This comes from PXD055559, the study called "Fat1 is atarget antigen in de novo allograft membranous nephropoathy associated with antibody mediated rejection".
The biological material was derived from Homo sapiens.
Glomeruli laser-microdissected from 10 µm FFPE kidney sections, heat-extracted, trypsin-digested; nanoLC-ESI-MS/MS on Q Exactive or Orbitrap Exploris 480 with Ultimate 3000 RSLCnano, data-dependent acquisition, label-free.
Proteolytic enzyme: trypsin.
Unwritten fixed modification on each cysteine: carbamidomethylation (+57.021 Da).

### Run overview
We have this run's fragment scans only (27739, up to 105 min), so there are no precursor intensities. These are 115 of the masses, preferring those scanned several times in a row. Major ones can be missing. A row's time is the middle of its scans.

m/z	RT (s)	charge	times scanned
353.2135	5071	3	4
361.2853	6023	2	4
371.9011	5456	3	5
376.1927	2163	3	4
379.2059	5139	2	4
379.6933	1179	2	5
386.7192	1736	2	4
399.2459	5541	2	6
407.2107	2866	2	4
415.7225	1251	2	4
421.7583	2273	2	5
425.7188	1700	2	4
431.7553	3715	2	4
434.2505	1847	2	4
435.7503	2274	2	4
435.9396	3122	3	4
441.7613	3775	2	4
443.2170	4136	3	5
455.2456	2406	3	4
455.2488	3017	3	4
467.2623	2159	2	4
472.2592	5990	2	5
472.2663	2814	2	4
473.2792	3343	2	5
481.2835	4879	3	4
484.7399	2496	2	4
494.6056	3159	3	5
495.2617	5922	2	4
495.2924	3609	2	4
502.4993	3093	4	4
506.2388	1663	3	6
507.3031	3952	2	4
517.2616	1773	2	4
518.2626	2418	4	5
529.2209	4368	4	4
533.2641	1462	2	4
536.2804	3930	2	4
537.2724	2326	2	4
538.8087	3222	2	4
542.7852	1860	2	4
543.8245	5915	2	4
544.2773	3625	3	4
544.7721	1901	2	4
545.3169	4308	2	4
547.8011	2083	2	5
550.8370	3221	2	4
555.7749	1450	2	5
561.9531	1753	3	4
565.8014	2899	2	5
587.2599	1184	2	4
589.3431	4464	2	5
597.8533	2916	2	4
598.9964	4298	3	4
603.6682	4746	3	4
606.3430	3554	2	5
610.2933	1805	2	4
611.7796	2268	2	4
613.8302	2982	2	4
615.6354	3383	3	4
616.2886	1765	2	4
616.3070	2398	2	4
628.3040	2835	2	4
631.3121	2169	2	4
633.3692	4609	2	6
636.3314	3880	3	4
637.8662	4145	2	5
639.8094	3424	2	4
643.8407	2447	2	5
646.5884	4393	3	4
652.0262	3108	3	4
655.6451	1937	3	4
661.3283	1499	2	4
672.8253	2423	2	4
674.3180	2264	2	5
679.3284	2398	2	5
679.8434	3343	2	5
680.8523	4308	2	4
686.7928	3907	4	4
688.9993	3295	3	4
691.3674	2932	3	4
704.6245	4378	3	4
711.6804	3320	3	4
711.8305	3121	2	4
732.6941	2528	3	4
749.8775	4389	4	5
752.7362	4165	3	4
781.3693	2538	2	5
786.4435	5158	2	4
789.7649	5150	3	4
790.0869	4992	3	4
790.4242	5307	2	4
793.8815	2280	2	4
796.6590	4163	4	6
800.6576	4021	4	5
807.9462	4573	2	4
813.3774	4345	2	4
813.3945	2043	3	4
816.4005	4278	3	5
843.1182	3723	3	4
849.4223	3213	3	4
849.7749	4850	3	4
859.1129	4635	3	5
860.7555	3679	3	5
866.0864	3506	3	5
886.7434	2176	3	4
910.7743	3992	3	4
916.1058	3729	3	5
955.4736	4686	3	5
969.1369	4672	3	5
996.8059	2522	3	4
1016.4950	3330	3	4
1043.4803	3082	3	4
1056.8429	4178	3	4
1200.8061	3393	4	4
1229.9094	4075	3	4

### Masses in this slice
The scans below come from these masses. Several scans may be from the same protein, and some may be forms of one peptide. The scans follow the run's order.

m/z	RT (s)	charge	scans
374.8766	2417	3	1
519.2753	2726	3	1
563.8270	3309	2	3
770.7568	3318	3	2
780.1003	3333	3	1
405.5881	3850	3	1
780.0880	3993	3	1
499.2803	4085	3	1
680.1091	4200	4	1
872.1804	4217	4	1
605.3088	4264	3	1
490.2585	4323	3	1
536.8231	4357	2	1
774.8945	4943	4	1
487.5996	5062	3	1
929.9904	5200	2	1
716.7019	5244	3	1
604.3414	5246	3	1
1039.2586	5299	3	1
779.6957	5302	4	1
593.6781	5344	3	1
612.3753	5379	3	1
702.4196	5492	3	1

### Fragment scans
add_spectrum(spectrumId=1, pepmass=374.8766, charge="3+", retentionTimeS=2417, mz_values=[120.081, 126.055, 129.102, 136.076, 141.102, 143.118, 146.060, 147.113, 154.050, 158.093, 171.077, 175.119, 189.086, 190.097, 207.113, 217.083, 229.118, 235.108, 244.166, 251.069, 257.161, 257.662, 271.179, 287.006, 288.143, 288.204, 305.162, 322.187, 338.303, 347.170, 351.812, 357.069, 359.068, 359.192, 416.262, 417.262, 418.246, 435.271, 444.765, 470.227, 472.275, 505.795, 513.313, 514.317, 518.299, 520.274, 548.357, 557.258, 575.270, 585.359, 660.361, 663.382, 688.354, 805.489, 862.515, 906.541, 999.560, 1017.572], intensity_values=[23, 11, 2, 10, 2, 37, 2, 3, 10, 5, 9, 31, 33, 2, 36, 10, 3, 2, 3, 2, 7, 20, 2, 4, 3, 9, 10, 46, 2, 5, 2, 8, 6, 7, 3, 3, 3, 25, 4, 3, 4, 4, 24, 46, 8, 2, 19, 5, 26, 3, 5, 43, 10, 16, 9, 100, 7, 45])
Fragment assignments: 120.081 imm(F) | 158.093 y1-NH3 | 175.119 y1 | 189.086 a2 | 217.083 b2 | 229.118 int. DL | 244.166 int. TK[Methyl] | 305.162 y2-NH3 | 322.187 y2 | 359.192 int. TK[Methyl]D | 417.262 y3-H2O | 418.246 y3-NH3 | 435.271 y3 | 444.765 y7-H2O++ | 472.275 int. TK[Methyl]DL | 518.299 y8++ | 548.357 y4 | 557.258 b5-H2O | 575.270 b5 | 660.361 a6 | 663.382 y5 | 688.354 b6 | 805.489 y6 | 906.541 y7 | 1017.572 y8-H2O
Top candidate: SETK[Methyl]DLLFR 0.90
Source protein: Serotransferrin (TF, P02787)

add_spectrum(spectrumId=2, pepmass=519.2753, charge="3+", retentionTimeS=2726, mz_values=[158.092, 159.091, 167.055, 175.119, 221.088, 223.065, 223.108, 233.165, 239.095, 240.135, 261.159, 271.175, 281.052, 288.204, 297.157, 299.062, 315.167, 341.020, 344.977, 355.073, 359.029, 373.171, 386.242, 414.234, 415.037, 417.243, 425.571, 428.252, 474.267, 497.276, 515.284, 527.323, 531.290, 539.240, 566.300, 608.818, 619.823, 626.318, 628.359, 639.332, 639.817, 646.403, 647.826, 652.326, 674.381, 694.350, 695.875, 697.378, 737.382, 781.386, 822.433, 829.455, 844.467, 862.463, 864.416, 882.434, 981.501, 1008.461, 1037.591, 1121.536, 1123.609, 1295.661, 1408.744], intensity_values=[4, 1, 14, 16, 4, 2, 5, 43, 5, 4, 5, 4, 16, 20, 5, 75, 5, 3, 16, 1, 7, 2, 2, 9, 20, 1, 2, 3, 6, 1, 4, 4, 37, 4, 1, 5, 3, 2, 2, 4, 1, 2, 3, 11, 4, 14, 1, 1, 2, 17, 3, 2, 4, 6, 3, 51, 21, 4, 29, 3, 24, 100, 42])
Fragment assignments: 158.092 y1-NH3 | 175.119 y1 | 233.165 a2 | 261.159 b2 | 271.175 y2-NH3 | 288.204 y2 | 315.167 int. GDK[Methyl] | 414.234 int. GDK[Methyl]V | 417.243 y3 | 428.252 int. LGDK[Methyl] | 474.267 y4 | 531.290 y5 | 619.823 y11++ | 639.332 y12-H2O++ | 639.817 y12-NH3++ | 674.381 b6 | 694.350 y6 | 695.875 y13-H2O++ | 781.386 y7 | 844.467 b8-H2O | 862.463 b8 | 864.416 y8-H2O | 882.434 y8 | 981.501 y9 | 1123.609 y10 | 1295.661 y12 | 1408.744 y13
Top candidate: FLGDK[Methyl]VTSYGGELR 0.85; alternatively none of these 0.15
Source protein: Basement membrane-specific heparan sulfate proteoglycan core protein (HSPG2, P98160)

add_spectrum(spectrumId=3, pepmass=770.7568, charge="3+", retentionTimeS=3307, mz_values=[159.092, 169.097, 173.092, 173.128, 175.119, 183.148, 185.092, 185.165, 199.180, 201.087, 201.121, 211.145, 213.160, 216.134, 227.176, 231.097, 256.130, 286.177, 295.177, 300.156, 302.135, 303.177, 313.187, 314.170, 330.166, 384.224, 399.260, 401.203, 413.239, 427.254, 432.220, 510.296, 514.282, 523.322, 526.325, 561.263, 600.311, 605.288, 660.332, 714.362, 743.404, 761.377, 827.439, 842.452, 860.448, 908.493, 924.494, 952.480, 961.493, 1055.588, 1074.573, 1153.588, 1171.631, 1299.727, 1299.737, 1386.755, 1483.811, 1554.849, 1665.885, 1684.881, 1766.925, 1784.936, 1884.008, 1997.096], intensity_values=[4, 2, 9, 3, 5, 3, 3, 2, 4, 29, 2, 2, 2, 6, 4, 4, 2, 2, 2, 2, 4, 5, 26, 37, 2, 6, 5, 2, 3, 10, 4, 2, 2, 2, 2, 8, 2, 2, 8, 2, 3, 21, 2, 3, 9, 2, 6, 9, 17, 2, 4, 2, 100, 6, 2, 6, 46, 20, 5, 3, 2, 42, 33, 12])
Fragment assignments: 169.097 int. AP | 173.092 a2 | 175.119 y1 | 183.148 int. PI-CO | 185.092 int. PS | 185.165 int. LV-CO | 199.180 int. LL-CO | 201.087 b2 | 211.145 int. PI | 213.160 int. LV | 216.134 int. SK | 227.176 int. LL | 231.097 int. TE | 256.130 int. APS | 286.177 a3 | 295.177 int. PSK-H2O | 302.135 int. TEA | 303.177 y2 | 313.187 int. PSK | 314.170 b3 | 330.166 int. VTE | 384.224 int. APSK | 399.260 a4 | 401.203 int. VTEA | 427.254 b4 | 432.220 y3 | 523.322 int. PSKPI | 526.325 b5 | 561.263 y4 | 660.332 y5 | 761.377 y6 | 842.452 y15++ | 860.448 y7 | 924.494 b9 | 961.493 y8 | 1055.588 y19++ | 1074.573 y9 | 1171.631 y10 | 1299.727 y11 | 1386.755 y12 | 1483.811 y13 | 1554.849 y14 | 1665.885 y15-H2O | 1766.925 y16-H2O | 1784.936 y16 | 1884.008 y17 | 1997.096 y18
Top candidate: AELLVTEAPSKPITVTVEEQR 0.99
Source protein: Basement membrane-specific heparan sulfate proteoglycan core protein (HSPG2, P98160)

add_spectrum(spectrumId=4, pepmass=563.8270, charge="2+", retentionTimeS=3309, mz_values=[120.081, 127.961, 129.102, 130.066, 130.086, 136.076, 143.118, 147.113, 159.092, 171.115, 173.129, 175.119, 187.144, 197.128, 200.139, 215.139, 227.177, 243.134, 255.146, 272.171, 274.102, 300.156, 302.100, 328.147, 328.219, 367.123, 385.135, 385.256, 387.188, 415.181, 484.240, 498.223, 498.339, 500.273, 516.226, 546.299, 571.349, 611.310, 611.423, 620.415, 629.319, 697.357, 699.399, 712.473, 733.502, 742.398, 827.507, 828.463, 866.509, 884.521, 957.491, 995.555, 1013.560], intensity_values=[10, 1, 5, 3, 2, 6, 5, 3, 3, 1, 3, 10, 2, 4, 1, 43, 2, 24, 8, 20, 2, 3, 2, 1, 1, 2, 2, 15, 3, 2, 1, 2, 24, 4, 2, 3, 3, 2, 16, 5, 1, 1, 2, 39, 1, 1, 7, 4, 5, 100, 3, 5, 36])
Fragment assignments: 175.119 y1 | 215.139 a2 | 227.177 int. LI | 243.134 b2 | 255.146 y2-NH3 | 272.171 y2 | 274.102 int. GDT | 300.156 b3 | 302.100 int. EGD | 385.256 y3 | 387.188 a4 | 415.181 b4 | 498.223 b5-H2O | 498.339 y4 | 516.226 b5 | 611.310 b6-H2O | 611.423 y5 | 629.319 b6 | 712.473 y6 | 742.398 b7 | 827.507 y7 | 866.509 y8-H2O | 884.521 y8 | 995.555 y9-H2O | 1013.560 y9
Top candidate: LEGDTLIIPR 0.99
Source protein: Basement membrane-specific heparan sulfate proteoglycan core protein (HSPG2, P98160)

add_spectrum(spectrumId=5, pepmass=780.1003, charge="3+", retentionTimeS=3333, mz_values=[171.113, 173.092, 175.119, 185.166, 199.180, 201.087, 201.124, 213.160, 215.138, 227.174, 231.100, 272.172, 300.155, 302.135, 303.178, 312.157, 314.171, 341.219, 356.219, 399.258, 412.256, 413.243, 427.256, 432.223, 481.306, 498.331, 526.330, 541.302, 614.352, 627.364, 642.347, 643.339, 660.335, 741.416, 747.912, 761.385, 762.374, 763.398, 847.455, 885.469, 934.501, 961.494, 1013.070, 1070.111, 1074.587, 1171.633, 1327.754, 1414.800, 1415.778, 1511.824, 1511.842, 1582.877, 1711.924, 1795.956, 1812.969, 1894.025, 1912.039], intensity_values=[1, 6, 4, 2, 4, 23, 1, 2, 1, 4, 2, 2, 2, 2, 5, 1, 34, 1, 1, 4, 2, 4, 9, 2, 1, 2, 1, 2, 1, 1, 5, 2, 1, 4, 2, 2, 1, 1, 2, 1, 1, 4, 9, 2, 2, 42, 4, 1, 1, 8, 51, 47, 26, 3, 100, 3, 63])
Compared with scan 3, this peptide measures about 28.03 Da heavier. Shared peaks include scan 3's y1, y2, y3, y5, y6, y8, y9 and y10. Moved by the same mass: scan 3's y11 to 1327.754, y12 to 1414.800, y13 to 1511.842, y14 to 1582.877, y16 to 1812.969.
Fragment assignments: 173.092 a2 | 175.119 y1 | 185.166 int. LV-CO | 199.180 int. LL-CO | 201.087 b2 | 201.124 int. VT | 213.160 int. LV | 215.138 int. IT | 227.174 int. LL | 231.100 int. TE | 302.135 int. TEA | 303.178 y2 | 314.171 b3 | 341.219 int. PSK[Dimethyl] | 356.219 int. ELL | 399.258 a4 | 412.256 int. APSK[Dimethyl] | 427.256 b4 | 432.223 y3 | 498.331 a5 | 526.330 b5 | 627.364 b6 | 660.335 y5 | 747.912 y13-NH3++ | 761.385 y6 | 847.455 y15-H2O++ | 961.494 y8 | 1013.070 y18++ | 1074.587 y9 | 1171.633 y10 | 1327.754 y11 | 1414.800 y12 | 1511.842 y13 | 1582.877 y14 | 1711.924 y15 | 1795.956 y16-NH3 | 1812.969 y16 | 1894.025 y17-H2O | 1912.039 y17
Top candidate: AELLVTEAPSK[Dimethyl]PITVTVEEQR 0.90
Source protein: Basement membrane-specific heparan sulfate proteoglycan core protein (HSPG2, P98160)

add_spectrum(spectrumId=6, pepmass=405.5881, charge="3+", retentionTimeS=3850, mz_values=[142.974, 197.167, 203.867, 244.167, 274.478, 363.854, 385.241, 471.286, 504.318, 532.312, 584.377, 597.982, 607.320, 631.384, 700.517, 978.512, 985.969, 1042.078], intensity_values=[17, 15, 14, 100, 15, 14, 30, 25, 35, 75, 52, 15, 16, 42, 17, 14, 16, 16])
Fragment assignments: 244.167 y2 | 385.241 b3 | 471.286 y4 | 504.318 a4 | 532.312 b4 | 584.377 y5 | 631.384 b5
Top candidate: K[Methyl]IEFVLNLPK 0.70; alternatively KIE[Methyl]FVLNLPK 0.15
Too few site-determining ions to place the modification firmly.
Source protein: Acyl-coenzyme A synthetase ACSM2A, mitochondrial (ACSM2A, Q08AH3) (or a close relative)

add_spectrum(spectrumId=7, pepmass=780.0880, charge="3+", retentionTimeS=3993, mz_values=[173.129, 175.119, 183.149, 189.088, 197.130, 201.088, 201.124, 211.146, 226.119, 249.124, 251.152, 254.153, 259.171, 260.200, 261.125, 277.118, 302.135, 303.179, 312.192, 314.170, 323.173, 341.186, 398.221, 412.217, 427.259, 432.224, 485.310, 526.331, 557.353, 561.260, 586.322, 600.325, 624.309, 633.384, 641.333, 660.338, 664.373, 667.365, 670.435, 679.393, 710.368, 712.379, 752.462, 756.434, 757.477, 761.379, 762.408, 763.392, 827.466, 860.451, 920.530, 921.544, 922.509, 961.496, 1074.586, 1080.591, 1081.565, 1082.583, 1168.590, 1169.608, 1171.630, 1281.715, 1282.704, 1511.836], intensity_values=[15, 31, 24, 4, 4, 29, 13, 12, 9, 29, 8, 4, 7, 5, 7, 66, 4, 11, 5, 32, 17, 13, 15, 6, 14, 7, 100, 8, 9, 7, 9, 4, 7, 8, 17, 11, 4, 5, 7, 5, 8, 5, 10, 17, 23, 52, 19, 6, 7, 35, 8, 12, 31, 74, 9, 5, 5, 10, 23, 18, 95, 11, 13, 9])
Against scan 3, this peptide measures about 27.99 Da heavier. Shared peaks include scan 3's y3, y4, y5, y6, y7, y8, y9 and y10. Moved by the same mass: that scan's y13 to 1511.836.
Fragment assignments: 173.129 int. VT-CO | 175.119 y1 | 183.149 int. PI-CO | 201.088 b2 | 201.124 int. VT | 211.146 int. PI | 254.153 int. K[Formyl]P | 302.135 int. TEA | 303.179 y2 | 312.192 int. PIT | 314.170 b3 | 323.173 int. PSK[Formyl]-H2O | 341.186 int. PSK[Formyl] | 427.259 b4 | 432.224 y3 | 526.331 b5 | 561.260 y4 | 586.322 y10++ | 660.338 y5 | 664.373 y11++ | 761.379 y6 | 827.466 b8 | 860.451 y7 | 961.496 y8 | 1074.586 y9 | 1082.583 b20++ | 1171.630 y10 | 1511.836 y13
Top candidate: AELLVTEAPSK[Formyl]PITVTVEEQR 0.90
Source protein: Basement membrane-specific heparan sulfate proteoglycan core protein (HSPG2, P98160)

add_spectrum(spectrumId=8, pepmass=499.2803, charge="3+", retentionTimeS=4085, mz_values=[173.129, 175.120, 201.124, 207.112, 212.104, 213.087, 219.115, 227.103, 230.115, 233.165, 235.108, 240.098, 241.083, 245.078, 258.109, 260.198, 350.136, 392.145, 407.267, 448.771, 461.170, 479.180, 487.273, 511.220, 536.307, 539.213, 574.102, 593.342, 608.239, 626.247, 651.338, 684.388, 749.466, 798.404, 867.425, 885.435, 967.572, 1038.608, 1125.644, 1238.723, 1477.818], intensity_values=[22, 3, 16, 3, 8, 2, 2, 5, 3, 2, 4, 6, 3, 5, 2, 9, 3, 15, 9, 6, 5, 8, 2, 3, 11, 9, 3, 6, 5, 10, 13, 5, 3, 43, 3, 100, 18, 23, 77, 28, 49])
Fragment assignments: 175.120 y1 | 230.115 a2 | 240.098 b2-H2O | 241.083 b2-NH3 | 258.109 b2 | 448.771 y7++ | 593.342 y5 | 684.388 y12++ | 749.466 y6 | 967.572 y8 | 1038.608 y9 | 1125.644 y10 | 1238.723 y11
Top candidate: QEISAAFK[Dimethyl]TLFGR 0.90
Source protein: Annexin A5 (ANXA5, P08758)

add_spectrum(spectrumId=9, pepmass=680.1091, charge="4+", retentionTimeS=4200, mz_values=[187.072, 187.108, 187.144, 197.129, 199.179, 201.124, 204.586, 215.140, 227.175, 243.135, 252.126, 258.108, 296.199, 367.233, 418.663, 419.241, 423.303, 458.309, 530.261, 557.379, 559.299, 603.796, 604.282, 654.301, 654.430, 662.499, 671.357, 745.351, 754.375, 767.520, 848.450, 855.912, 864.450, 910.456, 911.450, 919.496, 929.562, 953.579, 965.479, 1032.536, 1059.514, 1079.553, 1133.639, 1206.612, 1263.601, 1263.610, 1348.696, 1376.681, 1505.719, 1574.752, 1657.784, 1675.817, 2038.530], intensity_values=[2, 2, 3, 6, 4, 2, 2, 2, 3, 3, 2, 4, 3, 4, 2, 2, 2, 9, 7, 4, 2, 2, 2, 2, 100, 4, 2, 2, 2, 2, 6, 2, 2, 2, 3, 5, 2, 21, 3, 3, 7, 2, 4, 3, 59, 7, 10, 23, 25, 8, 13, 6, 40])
Fragment assignments: 187.072 int. GE | 197.129 int. PV | 201.124 int. LS | 215.140 int. EL-CO | 243.135 int. EL | 258.108 int. AGE | 296.199 int. PVV | 367.233 int. PVVA | 458.309 y4 | 530.261 b9++ | 557.379 y5 | 603.796 b10++ | 654.430 y6 | 767.520 y7 | 848.450 b24+++ | 911.450 b17++ | 953.579 y9 | 1059.514 b9 | 1206.612 b23-H2O++ | 1263.601 b11 | 1348.696 a12 | 1376.681 b12 | 1505.719 b13 | 1574.752 b14-H2O | 1675.817 b15-H2O
Top candidate: K[Methyl]TFSHELSDFGLESTAGEIPVVAIR 0.60; alternatively KTFSHE[Methyl]LSDFGLESTAGEIPVVAIR 0.15; alternatively KTFSHELSD[Methyl]FGLESTAGEIPVVAIR 0.10; alternatively none of these 0.15
Too few site-determining ions to place the modification firmly.
Source protein: Protein disulfide-isomerase A3 (PDIA3, P30101), if the peptide is right

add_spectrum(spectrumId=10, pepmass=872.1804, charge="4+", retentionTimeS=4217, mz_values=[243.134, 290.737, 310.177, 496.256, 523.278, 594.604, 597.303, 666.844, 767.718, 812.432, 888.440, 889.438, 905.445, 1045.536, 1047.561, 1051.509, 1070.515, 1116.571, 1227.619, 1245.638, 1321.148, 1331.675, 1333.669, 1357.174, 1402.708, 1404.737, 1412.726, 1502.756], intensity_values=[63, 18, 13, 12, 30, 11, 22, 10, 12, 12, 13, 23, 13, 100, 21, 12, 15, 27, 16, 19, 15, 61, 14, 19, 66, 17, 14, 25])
Fragment assignments: 243.134 b2 | 310.177 y2 | 496.256 y3 | 523.278 y8++ | 597.303 y4 | 1227.619 y10-NH3 | 1331.675 y11 | 1402.708 y12
Top candidate: IESSSASLAN[Deamidated]GHTLDLNCLVASQAPHTITWYK 0.70; alternatively IESSSASLANGHTLDLN[Deamidated]CLVASQAPHTITWYK 0.15; alternatively none of these 0.15
Too few site-determining ions to place the modification firmly.
Source protein: Basement membrane-specific heparan sulfate proteoglycan core protein (HSPG2, P98160)

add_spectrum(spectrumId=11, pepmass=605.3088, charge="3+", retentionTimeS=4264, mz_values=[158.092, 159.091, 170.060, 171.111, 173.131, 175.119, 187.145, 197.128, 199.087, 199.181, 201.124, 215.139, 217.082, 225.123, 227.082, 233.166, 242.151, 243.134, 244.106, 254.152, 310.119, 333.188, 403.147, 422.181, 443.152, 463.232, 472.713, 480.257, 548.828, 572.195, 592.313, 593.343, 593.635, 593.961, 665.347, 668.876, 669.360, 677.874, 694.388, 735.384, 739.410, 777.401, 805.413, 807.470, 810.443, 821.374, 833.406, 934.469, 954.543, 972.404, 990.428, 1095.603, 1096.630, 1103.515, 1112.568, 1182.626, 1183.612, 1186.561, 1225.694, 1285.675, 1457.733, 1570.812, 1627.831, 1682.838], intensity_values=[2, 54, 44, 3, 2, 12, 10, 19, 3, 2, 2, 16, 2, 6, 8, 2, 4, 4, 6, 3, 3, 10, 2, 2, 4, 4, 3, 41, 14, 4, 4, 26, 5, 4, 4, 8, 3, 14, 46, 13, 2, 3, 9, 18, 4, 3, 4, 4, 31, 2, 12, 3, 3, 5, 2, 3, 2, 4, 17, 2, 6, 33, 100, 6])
Fragment assignments: 158.092 y1-NH3 | 159.091 imm(W) | 175.119 y1 | 187.145 int. IT-CO | 197.128 int. IT-H2O | 215.139 int. IT | 217.082 int. TD | 244.106 b2 | 333.188 y3 | 403.147 int. GTDE | 422.181 b7-NH3++ | 463.232 y4-NH3 | 480.257 y4 | 548.828 y9++ | 593.343 y5 | 669.360 y11-NH3++ | 677.874 y11++ | 694.388 y6 | 735.384 y12++ | 777.401 y13-NH3++ | 805.413 y14-H2O++ | 807.470 y7 | 954.543 y8 | 990.428 b8-NH3 | 1103.515 b9-NH3 | 1225.694 y10 | 1570.812 y13 | 1627.831 y14
Top candidate: WGTDEEK[Methyl]FITIFGTR 0.90
Source protein: Annexin A5 (ANXA5, P08758)

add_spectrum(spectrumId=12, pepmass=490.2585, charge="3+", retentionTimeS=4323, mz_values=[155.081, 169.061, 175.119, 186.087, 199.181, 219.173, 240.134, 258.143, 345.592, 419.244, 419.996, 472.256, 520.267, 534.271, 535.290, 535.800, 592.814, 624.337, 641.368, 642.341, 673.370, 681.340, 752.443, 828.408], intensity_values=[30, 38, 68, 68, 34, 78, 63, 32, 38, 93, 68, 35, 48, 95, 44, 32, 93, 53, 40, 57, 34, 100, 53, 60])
Fragment assignments: 169.061 b2-NH3 | 175.119 y1 | 186.087 b2 | 258.143 int. DK[Methyl] | 419.244 y3 | 534.271 y4 | 535.290 y8++ | 592.814 y9++ | 624.337 b6-NH3 | 641.368 b6 | 642.341 y10++ | 681.340 y5 | 828.408 y6
Top candidate: ANVDK[Methyl]VFFDLMR 0.85; alternatively none of these 0.15
Source protein: Ras-related protein Ral-A (RALA, P11233) (or a close relative)

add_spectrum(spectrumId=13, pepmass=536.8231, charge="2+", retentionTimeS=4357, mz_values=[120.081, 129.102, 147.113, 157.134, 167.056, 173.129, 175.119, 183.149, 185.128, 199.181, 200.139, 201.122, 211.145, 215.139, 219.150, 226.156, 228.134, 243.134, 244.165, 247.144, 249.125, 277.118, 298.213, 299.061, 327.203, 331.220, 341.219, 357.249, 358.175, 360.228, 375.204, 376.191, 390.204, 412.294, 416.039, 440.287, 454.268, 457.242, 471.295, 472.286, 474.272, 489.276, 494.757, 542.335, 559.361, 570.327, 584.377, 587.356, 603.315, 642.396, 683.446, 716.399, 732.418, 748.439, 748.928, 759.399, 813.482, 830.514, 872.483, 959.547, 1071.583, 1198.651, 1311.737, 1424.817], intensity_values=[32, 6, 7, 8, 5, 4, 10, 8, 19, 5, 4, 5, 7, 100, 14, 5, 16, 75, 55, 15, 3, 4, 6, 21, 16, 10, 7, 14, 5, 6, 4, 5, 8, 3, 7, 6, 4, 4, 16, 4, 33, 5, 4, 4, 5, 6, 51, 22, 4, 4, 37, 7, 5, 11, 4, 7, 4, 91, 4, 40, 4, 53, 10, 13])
Fragment assignments: 120.081 imm(F) | 129.102 y1-H2O | 147.113 y1 | 183.149 int. LP-CO | 200.139 int. LN-CO | 211.145 int. LP | 215.139 a2 | 219.150 int. FV-CO | 226.156 y2-H2O | 228.134 int. LN | 243.134 b2 | 244.165 y2 | 247.144 int. FV | 249.125 int. EF-CO | 277.118 int. EF | 327.203 int. VLN | 341.219 int. LNL | 357.249 y3 | 360.228 int. FVL | 390.204 b3 | 440.287 int. VLNL | 454.268 y4-NH3 | 471.295 y4 | 474.272 int. FVLN | 489.276 b4 | 584.377 y5 | 683.446 y6 | 716.399 b6 | 813.482 y7-NH3 | 830.514 y7 | 959.547 y8
Top candidate: IEFVLNLPK 0.99
Source protein: Acyl-coenzyme A synthetase ACSM2A, mitochondrial (ACSM2A, Q08AH3) (or a close relative)

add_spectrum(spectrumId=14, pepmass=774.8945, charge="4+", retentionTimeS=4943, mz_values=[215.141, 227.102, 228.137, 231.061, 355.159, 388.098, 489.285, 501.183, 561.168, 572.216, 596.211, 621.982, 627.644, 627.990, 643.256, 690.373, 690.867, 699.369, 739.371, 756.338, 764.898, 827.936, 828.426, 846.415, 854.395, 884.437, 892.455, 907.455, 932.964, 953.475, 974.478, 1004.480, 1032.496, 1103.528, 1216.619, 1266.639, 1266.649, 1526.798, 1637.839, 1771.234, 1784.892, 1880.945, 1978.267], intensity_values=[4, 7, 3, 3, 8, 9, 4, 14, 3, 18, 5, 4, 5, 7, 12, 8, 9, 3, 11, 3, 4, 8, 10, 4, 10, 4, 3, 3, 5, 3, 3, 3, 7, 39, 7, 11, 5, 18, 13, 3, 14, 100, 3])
Fragment assignments: 227.102 int. PE | 355.159 int. PEQ | 489.285 y5 | 627.644 y17+++ | 690.373 y13++ | 739.371 y7 | 827.936 y15++ | 846.415 b7 | 854.395 y8 | 892.455 y16++ | 907.455 b15-NH3++ | 953.475 y9 | 1032.496 b8 | 1103.528 b9 | 1216.619 b10 | 1266.639 y12 | 1526.798 y14 | 1637.839 y15-NH3 | 1880.945 y17
Top candidate: FLVHDSFWALPEQFLGNK[Methyl]VDSYGGSLR 0.85; alternatively none of these 0.15
Source protein: Basement membrane-specific heparan sulfate proteoglycan core protein (HSPG2, P98160)

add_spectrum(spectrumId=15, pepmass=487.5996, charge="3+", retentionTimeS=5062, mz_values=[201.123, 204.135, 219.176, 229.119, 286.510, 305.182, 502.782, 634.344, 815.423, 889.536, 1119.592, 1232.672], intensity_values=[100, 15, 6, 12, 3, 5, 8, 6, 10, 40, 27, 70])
Fragment assignments: 201.123 a2 | 204.135 y2 | 229.119 b2 | 305.182 y3 | 502.782 y9++ | 634.344 y6 | 889.536 y8 | 1119.592 y10 | 1232.672 y11
Top candidate: DLLDDLK[Methyl]SELTGK 0.75; alternatively DLLDD[Methyl]LKSELTGK 0.10; alternatively none of these 0.15
Too few site-determining ions to place the modification firmly.
Source protein: Annexin A5 (ANXA5, P08758)

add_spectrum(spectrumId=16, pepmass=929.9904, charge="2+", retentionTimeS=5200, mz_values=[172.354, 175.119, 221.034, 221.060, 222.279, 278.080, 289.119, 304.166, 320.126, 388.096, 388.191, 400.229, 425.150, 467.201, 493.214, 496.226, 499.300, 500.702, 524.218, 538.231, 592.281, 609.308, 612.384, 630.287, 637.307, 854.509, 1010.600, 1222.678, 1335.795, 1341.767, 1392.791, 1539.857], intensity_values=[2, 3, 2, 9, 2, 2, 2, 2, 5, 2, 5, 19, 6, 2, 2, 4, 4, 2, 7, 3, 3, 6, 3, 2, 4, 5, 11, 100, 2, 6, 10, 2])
Fragment assignments: 175.119 y1 | 221.060 b2 | 304.166 int. VFG | 320.126 b3 | 400.229 y3 | 467.201 b4 | 496.226 a5 | 499.300 y4 | 524.218 b5 | 609.308 a6 | 612.384 y5 | 637.307 b6 | 854.509 y7 | 1010.600 y9 | 1222.678 y11 | 1392.791 y13 | 1539.857 y14
Top candidate: GM[Dioxidation]VFGIPDGVLELVPQR 0.90
Source protein: Basement membrane-specific heparan sulfate proteoglycan core protein (HSPG2, P98160)

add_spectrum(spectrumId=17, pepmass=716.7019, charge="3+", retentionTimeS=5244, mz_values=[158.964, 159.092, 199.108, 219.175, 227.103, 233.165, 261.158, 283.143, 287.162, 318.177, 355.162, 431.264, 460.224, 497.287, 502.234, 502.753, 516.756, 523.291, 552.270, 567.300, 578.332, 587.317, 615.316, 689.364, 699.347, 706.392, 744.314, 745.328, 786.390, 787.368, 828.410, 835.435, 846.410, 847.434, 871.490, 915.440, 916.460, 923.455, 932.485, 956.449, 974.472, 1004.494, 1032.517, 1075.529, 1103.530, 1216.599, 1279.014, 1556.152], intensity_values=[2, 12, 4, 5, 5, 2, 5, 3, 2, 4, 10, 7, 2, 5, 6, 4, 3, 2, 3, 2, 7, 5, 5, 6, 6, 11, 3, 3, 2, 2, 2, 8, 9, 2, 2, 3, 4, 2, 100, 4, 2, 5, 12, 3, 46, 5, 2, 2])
Compared with scan 14, the neutral mass is about 948.47 Da lighter. The peaks in common include that scan's b7, b9 and b10. Shifted by that mass: scan 14's y12 to 318.177 (y3 here), y14 to 578.332 (y5 here), y17 to 932.485 (y8 here).
Fragment assignments: 159.092 imm(W) | 199.108 int. PE-CO | 227.103 int. PE | 233.165 a2 | 261.158 b2 | 318.177 y3 | 355.162 int. PEQ | 431.264 y4 | 497.287 b4 | 502.234 int. PEQF | 516.756 b8++ | 523.291 y9++ | 552.270 b9++ | 578.332 y5 | 615.316 int. PEQFL | 689.364 y6-NH3 | 699.347 b6 | 706.392 y6 | 828.410 b7-H2O | 835.435 y7 | 846.410 b7 | 915.440 y8-NH3 | 932.485 y8 | 1103.530 b9 | 1216.599 b10
Top candidate: FLVHDSFWALPEQFLGNK 0.99
Source protein: Basement membrane-specific heparan sulfate proteoglycan core protein (HSPG2, P98160)

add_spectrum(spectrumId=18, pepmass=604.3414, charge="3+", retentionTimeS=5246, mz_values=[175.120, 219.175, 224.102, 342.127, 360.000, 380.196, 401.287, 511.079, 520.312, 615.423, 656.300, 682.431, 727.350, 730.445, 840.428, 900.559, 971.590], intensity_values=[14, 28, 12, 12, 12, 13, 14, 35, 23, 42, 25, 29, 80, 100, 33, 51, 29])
Fragment assignments: 175.120 y1 | 380.196 b3 | 401.287 y3 | 615.423 y5 | 656.300 b5 | 727.350 b6 | 730.445 y6 | 840.428 b7 | 900.559 y8 | 971.590 y9
Top candidate: EHLLM[Dioxidation]ALAGIDTLLIR 0.85; alternatively none of these 0.15
Source protein: Basement membrane-specific heparan sulfate proteoglycan core protein (HSPG2, P98160)

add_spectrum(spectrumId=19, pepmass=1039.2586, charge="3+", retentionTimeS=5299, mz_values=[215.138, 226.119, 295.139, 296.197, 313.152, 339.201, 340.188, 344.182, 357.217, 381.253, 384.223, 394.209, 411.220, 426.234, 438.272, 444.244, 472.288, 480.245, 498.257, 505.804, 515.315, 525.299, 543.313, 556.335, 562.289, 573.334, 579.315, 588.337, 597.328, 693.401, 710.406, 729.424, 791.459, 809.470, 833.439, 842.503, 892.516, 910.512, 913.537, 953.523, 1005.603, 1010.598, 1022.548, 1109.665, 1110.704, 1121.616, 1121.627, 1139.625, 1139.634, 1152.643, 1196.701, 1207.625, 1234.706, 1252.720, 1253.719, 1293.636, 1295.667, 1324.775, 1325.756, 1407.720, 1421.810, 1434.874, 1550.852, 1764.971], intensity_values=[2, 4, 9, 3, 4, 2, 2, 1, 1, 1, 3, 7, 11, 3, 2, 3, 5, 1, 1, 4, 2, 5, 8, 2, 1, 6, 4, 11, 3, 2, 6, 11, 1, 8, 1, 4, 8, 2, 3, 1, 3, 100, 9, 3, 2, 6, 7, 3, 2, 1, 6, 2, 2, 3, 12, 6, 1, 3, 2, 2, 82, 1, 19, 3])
Fragment assignments: 215.138 int. TI | 226.119 int. PAG | 313.152 int. PAGS | 339.201 b4-H2O | 340.188 int. PLE | 344.182 int. TIE | 357.217 b4 | 411.220 int. PLEA | 426.234 b5-H2O | 438.272 int. PALGV | 444.244 b5 | 472.288 y4 | 498.257 int. PLEAS | 505.804 y10++ | 515.315 a6 | 525.299 b6-H2O | 543.313 b6 | 573.334 y5 | 597.328 int. PLEASV | 729.424 y7 | 842.503 y8 | 913.537 y9 | 953.523 b10 | 1010.598 y10 | 1022.548 b11-H2O | 1109.665 y11 | 1121.616 b12-H2O | 1139.634 b12 | 1196.701 y12 | 1234.706 b13-H2O | 1252.720 b13 | 1253.719 y13 | 1324.775 y14 | 1421.810 y15 | 1550.852 y16 | 1764.971 y18
Top candidate: VLGSSVPLEASVLVTIEPAGSVPALGVTPTVR 0.99
Source protein: Basement membrane-specific heparan sulfate proteoglycan core protein (HSPG2, P98160)

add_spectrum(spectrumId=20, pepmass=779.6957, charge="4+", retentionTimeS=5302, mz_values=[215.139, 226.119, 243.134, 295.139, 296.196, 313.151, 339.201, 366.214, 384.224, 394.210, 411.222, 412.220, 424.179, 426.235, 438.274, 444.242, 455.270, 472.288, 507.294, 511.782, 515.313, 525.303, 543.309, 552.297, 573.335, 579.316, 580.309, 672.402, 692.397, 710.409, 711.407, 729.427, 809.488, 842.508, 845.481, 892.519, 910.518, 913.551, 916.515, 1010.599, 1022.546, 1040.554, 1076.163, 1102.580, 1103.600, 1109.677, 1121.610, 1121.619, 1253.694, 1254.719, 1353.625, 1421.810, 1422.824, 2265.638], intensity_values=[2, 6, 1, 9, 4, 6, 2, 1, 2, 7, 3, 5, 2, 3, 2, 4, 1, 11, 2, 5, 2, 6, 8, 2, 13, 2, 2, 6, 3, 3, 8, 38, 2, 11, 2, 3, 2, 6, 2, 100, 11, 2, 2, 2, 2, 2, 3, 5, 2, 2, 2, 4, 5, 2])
Same neutral mass as scan 19, at another charge and at about the same time. The peaks in common include that scan's y4, y5, y7, y8, y9, y10, y11 and y15.
Fragment assignments: 215.139 int. TI | 226.119 int. PAG | 243.134 int. LE | 313.151 int. PAGS | 339.201 b4-H2O | 411.222 int. PLEA | 412.220 int. PAGSV | 426.235 b5-H2O | 438.274 int. PALGV | 444.242 b5 | 472.288 y4 | 525.303 b6-H2O | 543.309 b6 | 573.335 y5 | 672.402 y6 | 711.407 y15++ | 729.427 y7 | 842.508 y8 | 913.551 y9 | 1010.599 y10 | 1022.546 b11-H2O | 1040.554 b11 | 1109.677 y11 | 1121.619 b12-H2O | 1421.810 y15 | 1422.824 y15 M+1
Top candidate: VLGSSVPLEASVLVTIEPAGSVPALGVTPTVR 0.90
Source protein: Basement membrane-specific heparan sulfate proteoglycan core protein (HSPG2, P98160)

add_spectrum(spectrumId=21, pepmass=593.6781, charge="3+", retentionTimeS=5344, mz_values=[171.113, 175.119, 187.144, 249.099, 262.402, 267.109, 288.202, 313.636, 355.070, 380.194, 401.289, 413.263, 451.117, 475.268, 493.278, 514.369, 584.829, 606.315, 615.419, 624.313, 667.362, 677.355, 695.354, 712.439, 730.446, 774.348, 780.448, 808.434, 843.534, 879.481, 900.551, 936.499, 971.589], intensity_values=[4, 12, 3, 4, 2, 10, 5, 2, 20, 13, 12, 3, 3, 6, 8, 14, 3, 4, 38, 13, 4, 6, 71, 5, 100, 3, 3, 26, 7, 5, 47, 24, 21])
Compared with scan 18, this peptide measures about 31.99 Da lighter. The peaks in common include that scan's b3, y1, y3, y5, y6, y8 and y9. Shifted by that mass: that scan's b5 to 624.313, b6 to 695.354, b7 to 808.434.
Fragment assignments: 171.113 int. GI | 175.119 y1 | 249.099 b2-H2O | 267.109 b2 | 288.202 y2 | 380.194 b3 | 401.289 y3 | 413.263 y7-H2O++ | 475.268 b4-H2O | 493.278 b4 | 514.369 y4 | 606.315 b5-H2O | 615.419 y5 | 624.313 b5 | 667.362 a6 | 695.354 b6 | 712.439 y6-H2O | 730.446 y6 | 780.448 a7 | 808.434 b7 | 843.534 y7 | 879.481 b8 | 900.551 y8 | 936.499 b9 | 971.589 y9
Top candidate: EHLLMALAGIDTLLIR 0.99
Source protein: Basement membrane-specific heparan sulfate proteoglycan core protein (HSPG2, P98160)

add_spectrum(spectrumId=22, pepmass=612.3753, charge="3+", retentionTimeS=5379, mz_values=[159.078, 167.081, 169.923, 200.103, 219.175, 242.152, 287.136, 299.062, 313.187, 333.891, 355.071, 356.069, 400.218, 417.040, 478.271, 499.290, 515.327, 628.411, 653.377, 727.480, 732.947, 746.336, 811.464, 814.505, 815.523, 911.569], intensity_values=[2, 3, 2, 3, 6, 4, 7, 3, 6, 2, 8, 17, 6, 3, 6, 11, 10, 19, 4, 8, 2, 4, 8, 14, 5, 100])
Fragment assignments: 159.078 b2 | 200.103 int. AQ | 287.136 b3 | 313.187 int. AQL | 400.218 b4 | 499.290 b5 | 515.327 y4 | 628.411 y5 | 727.480 y6 | 811.464 b8 | 814.505 y7 | 911.569 y8
Top candidate: SAQLVIQALPSVLINIR 0.99
Source protein: Basement membrane-specific heparan sulfate proteoglycan core protein (HSPG2, P98160)

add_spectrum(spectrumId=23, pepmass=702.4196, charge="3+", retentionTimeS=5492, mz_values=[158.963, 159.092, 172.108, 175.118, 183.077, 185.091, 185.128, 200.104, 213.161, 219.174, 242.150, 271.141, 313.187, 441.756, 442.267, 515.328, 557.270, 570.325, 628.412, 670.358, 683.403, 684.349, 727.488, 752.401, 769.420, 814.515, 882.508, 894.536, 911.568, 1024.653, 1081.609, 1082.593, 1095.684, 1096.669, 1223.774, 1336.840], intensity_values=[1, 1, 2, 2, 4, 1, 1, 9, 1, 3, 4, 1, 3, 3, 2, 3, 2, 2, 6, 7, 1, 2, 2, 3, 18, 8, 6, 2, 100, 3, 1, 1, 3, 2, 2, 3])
Relative to scan 22, this peptide measures about 270.13 Da heavier. Recurring here: that scan's y4, y5, y6, y7 and y8. Shifted by that mass: that scan's b3 to 557.270 (b6 here), b4 to 670.358 (b7 here), b5 to 769.420 (b8 here), b8 to 1081.609 (b11 here).
Fragment assignments: 172.108 a2 | 175.118 y1 | 183.077 b2-NH3 | 185.091 int. PS | 185.128 int. AL | 200.104 b2 | 213.161 int. LV | 242.150 int. QL | 271.141 b3 | 313.187 int. AQL | 515.328 y4 | 557.270 b6 | 628.412 y5 | 670.358 b7 | 727.488 y6 | 752.401 b8-NH3 | 769.420 b8 | 814.515 y7 | 882.508 b9 | 894.536 y8-NH3 | 911.568 y8 | 1024.653 y9 | 1081.609 b11 | 1095.684 y10 | 1336.840 y12
Top candidate: AQASAQLVIQALPSVLINIR 0.99
Source protein: Basement membrane-specific heparan sulfate proteoglycan core protein (HSPG2, P98160)

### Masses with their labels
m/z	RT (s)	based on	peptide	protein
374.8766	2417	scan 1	SETK[Methyl]DLLFR	TF
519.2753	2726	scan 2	FLGDK[Methyl]VTSYGGELR	HSPG2
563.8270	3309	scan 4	LEGDTLIIPR	HSPG2
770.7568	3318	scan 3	AELLVTEAPSKPITVTVEEQR	HSPG2
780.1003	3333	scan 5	AELLVTEAPSK[Dimethyl]PITVTVEEQR	HSPG2
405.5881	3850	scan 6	K[Methyl]IEFVLNLPK (site uncertain)	ACSM2A (or a close relative)
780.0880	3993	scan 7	AELLVTEAPSK[Formyl]PITVTVEEQR	HSPG2
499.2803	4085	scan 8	QEISAAFK[Dimethyl]TLFGR	ANXA5
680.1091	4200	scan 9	K[Methyl]TFSHELSDFGLESTAGEIPVVAIR (uncertain)	PDIA3, if the peptide is right
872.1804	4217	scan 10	IESSSASLAN[Deamidated]GHTLDLNCLVASQAPHTITWYK (site uncertain)	HSPG2
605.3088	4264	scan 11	WGTDEEK[Methyl]FITIFGTR	ANXA5
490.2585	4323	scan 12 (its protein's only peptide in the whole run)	ANVDK[Methyl]VFFDLMR	RALA (or a close relative) (rests on one peptide)
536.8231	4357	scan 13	IEFVLNLPK	ACSM2A (or a close relative)
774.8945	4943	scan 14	FLVHDSFWALPEQFLGNK[Methyl]VDSYGGSLR	HSPG2
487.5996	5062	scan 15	DLLDDLK[Methyl]SELTGK (site uncertain)	ANXA5
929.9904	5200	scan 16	GM[Dioxidation]VFGIPDGVLELVPQR	HSPG2
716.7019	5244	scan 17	FLVHDSFWALPEQFLGNK	HSPG2
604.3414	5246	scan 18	EHLLM[Dioxidation]ALAGIDTLLIR	HSPG2
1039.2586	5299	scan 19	VLGSSVPLEASVLVTIEPAGSVPALGVTPTVR	HSPG2
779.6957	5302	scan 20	VLGSSVPLEASVLVTIEPAGSVPALGVTPTVR	HSPG2
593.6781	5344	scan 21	EHLLMALAGIDTLLIR	HSPG2
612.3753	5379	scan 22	SAQLVIQALPSVLINIR	HSPG2
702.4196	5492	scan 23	AQASAQLVIQALPSVLINIR	HSPG2

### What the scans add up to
- Scans 2, 3, 4, 5, 7, 10, 14, 16, 17, 18, 19, 20, 21, 22 and 23: 11 peptides of Basement membrane-specific heparan sulfate proteoglycan core protein (HSPG2, P98160). These scans cover residues 486-502, 589-615, 997-1010, 1075-1090, 1759-1779, 2409-2440, 2538-2569, 3258-3267 and 3475-3494 of its 4391 residues.
- Scans 6 and 13: 2 peptides of Acyl-coenzyme A synthetase ACSM2A, mitochondrial (ACSM2A, Q08AH3). These scans cover residues 543-552 of its 577 residues. Each could also come from a close relative.
- Scans 8, 11 and 15: 3 peptides of Annexin A5 (ANXA5, P08758). These scans cover residues 51-76 and 187-201 of its 320 residues.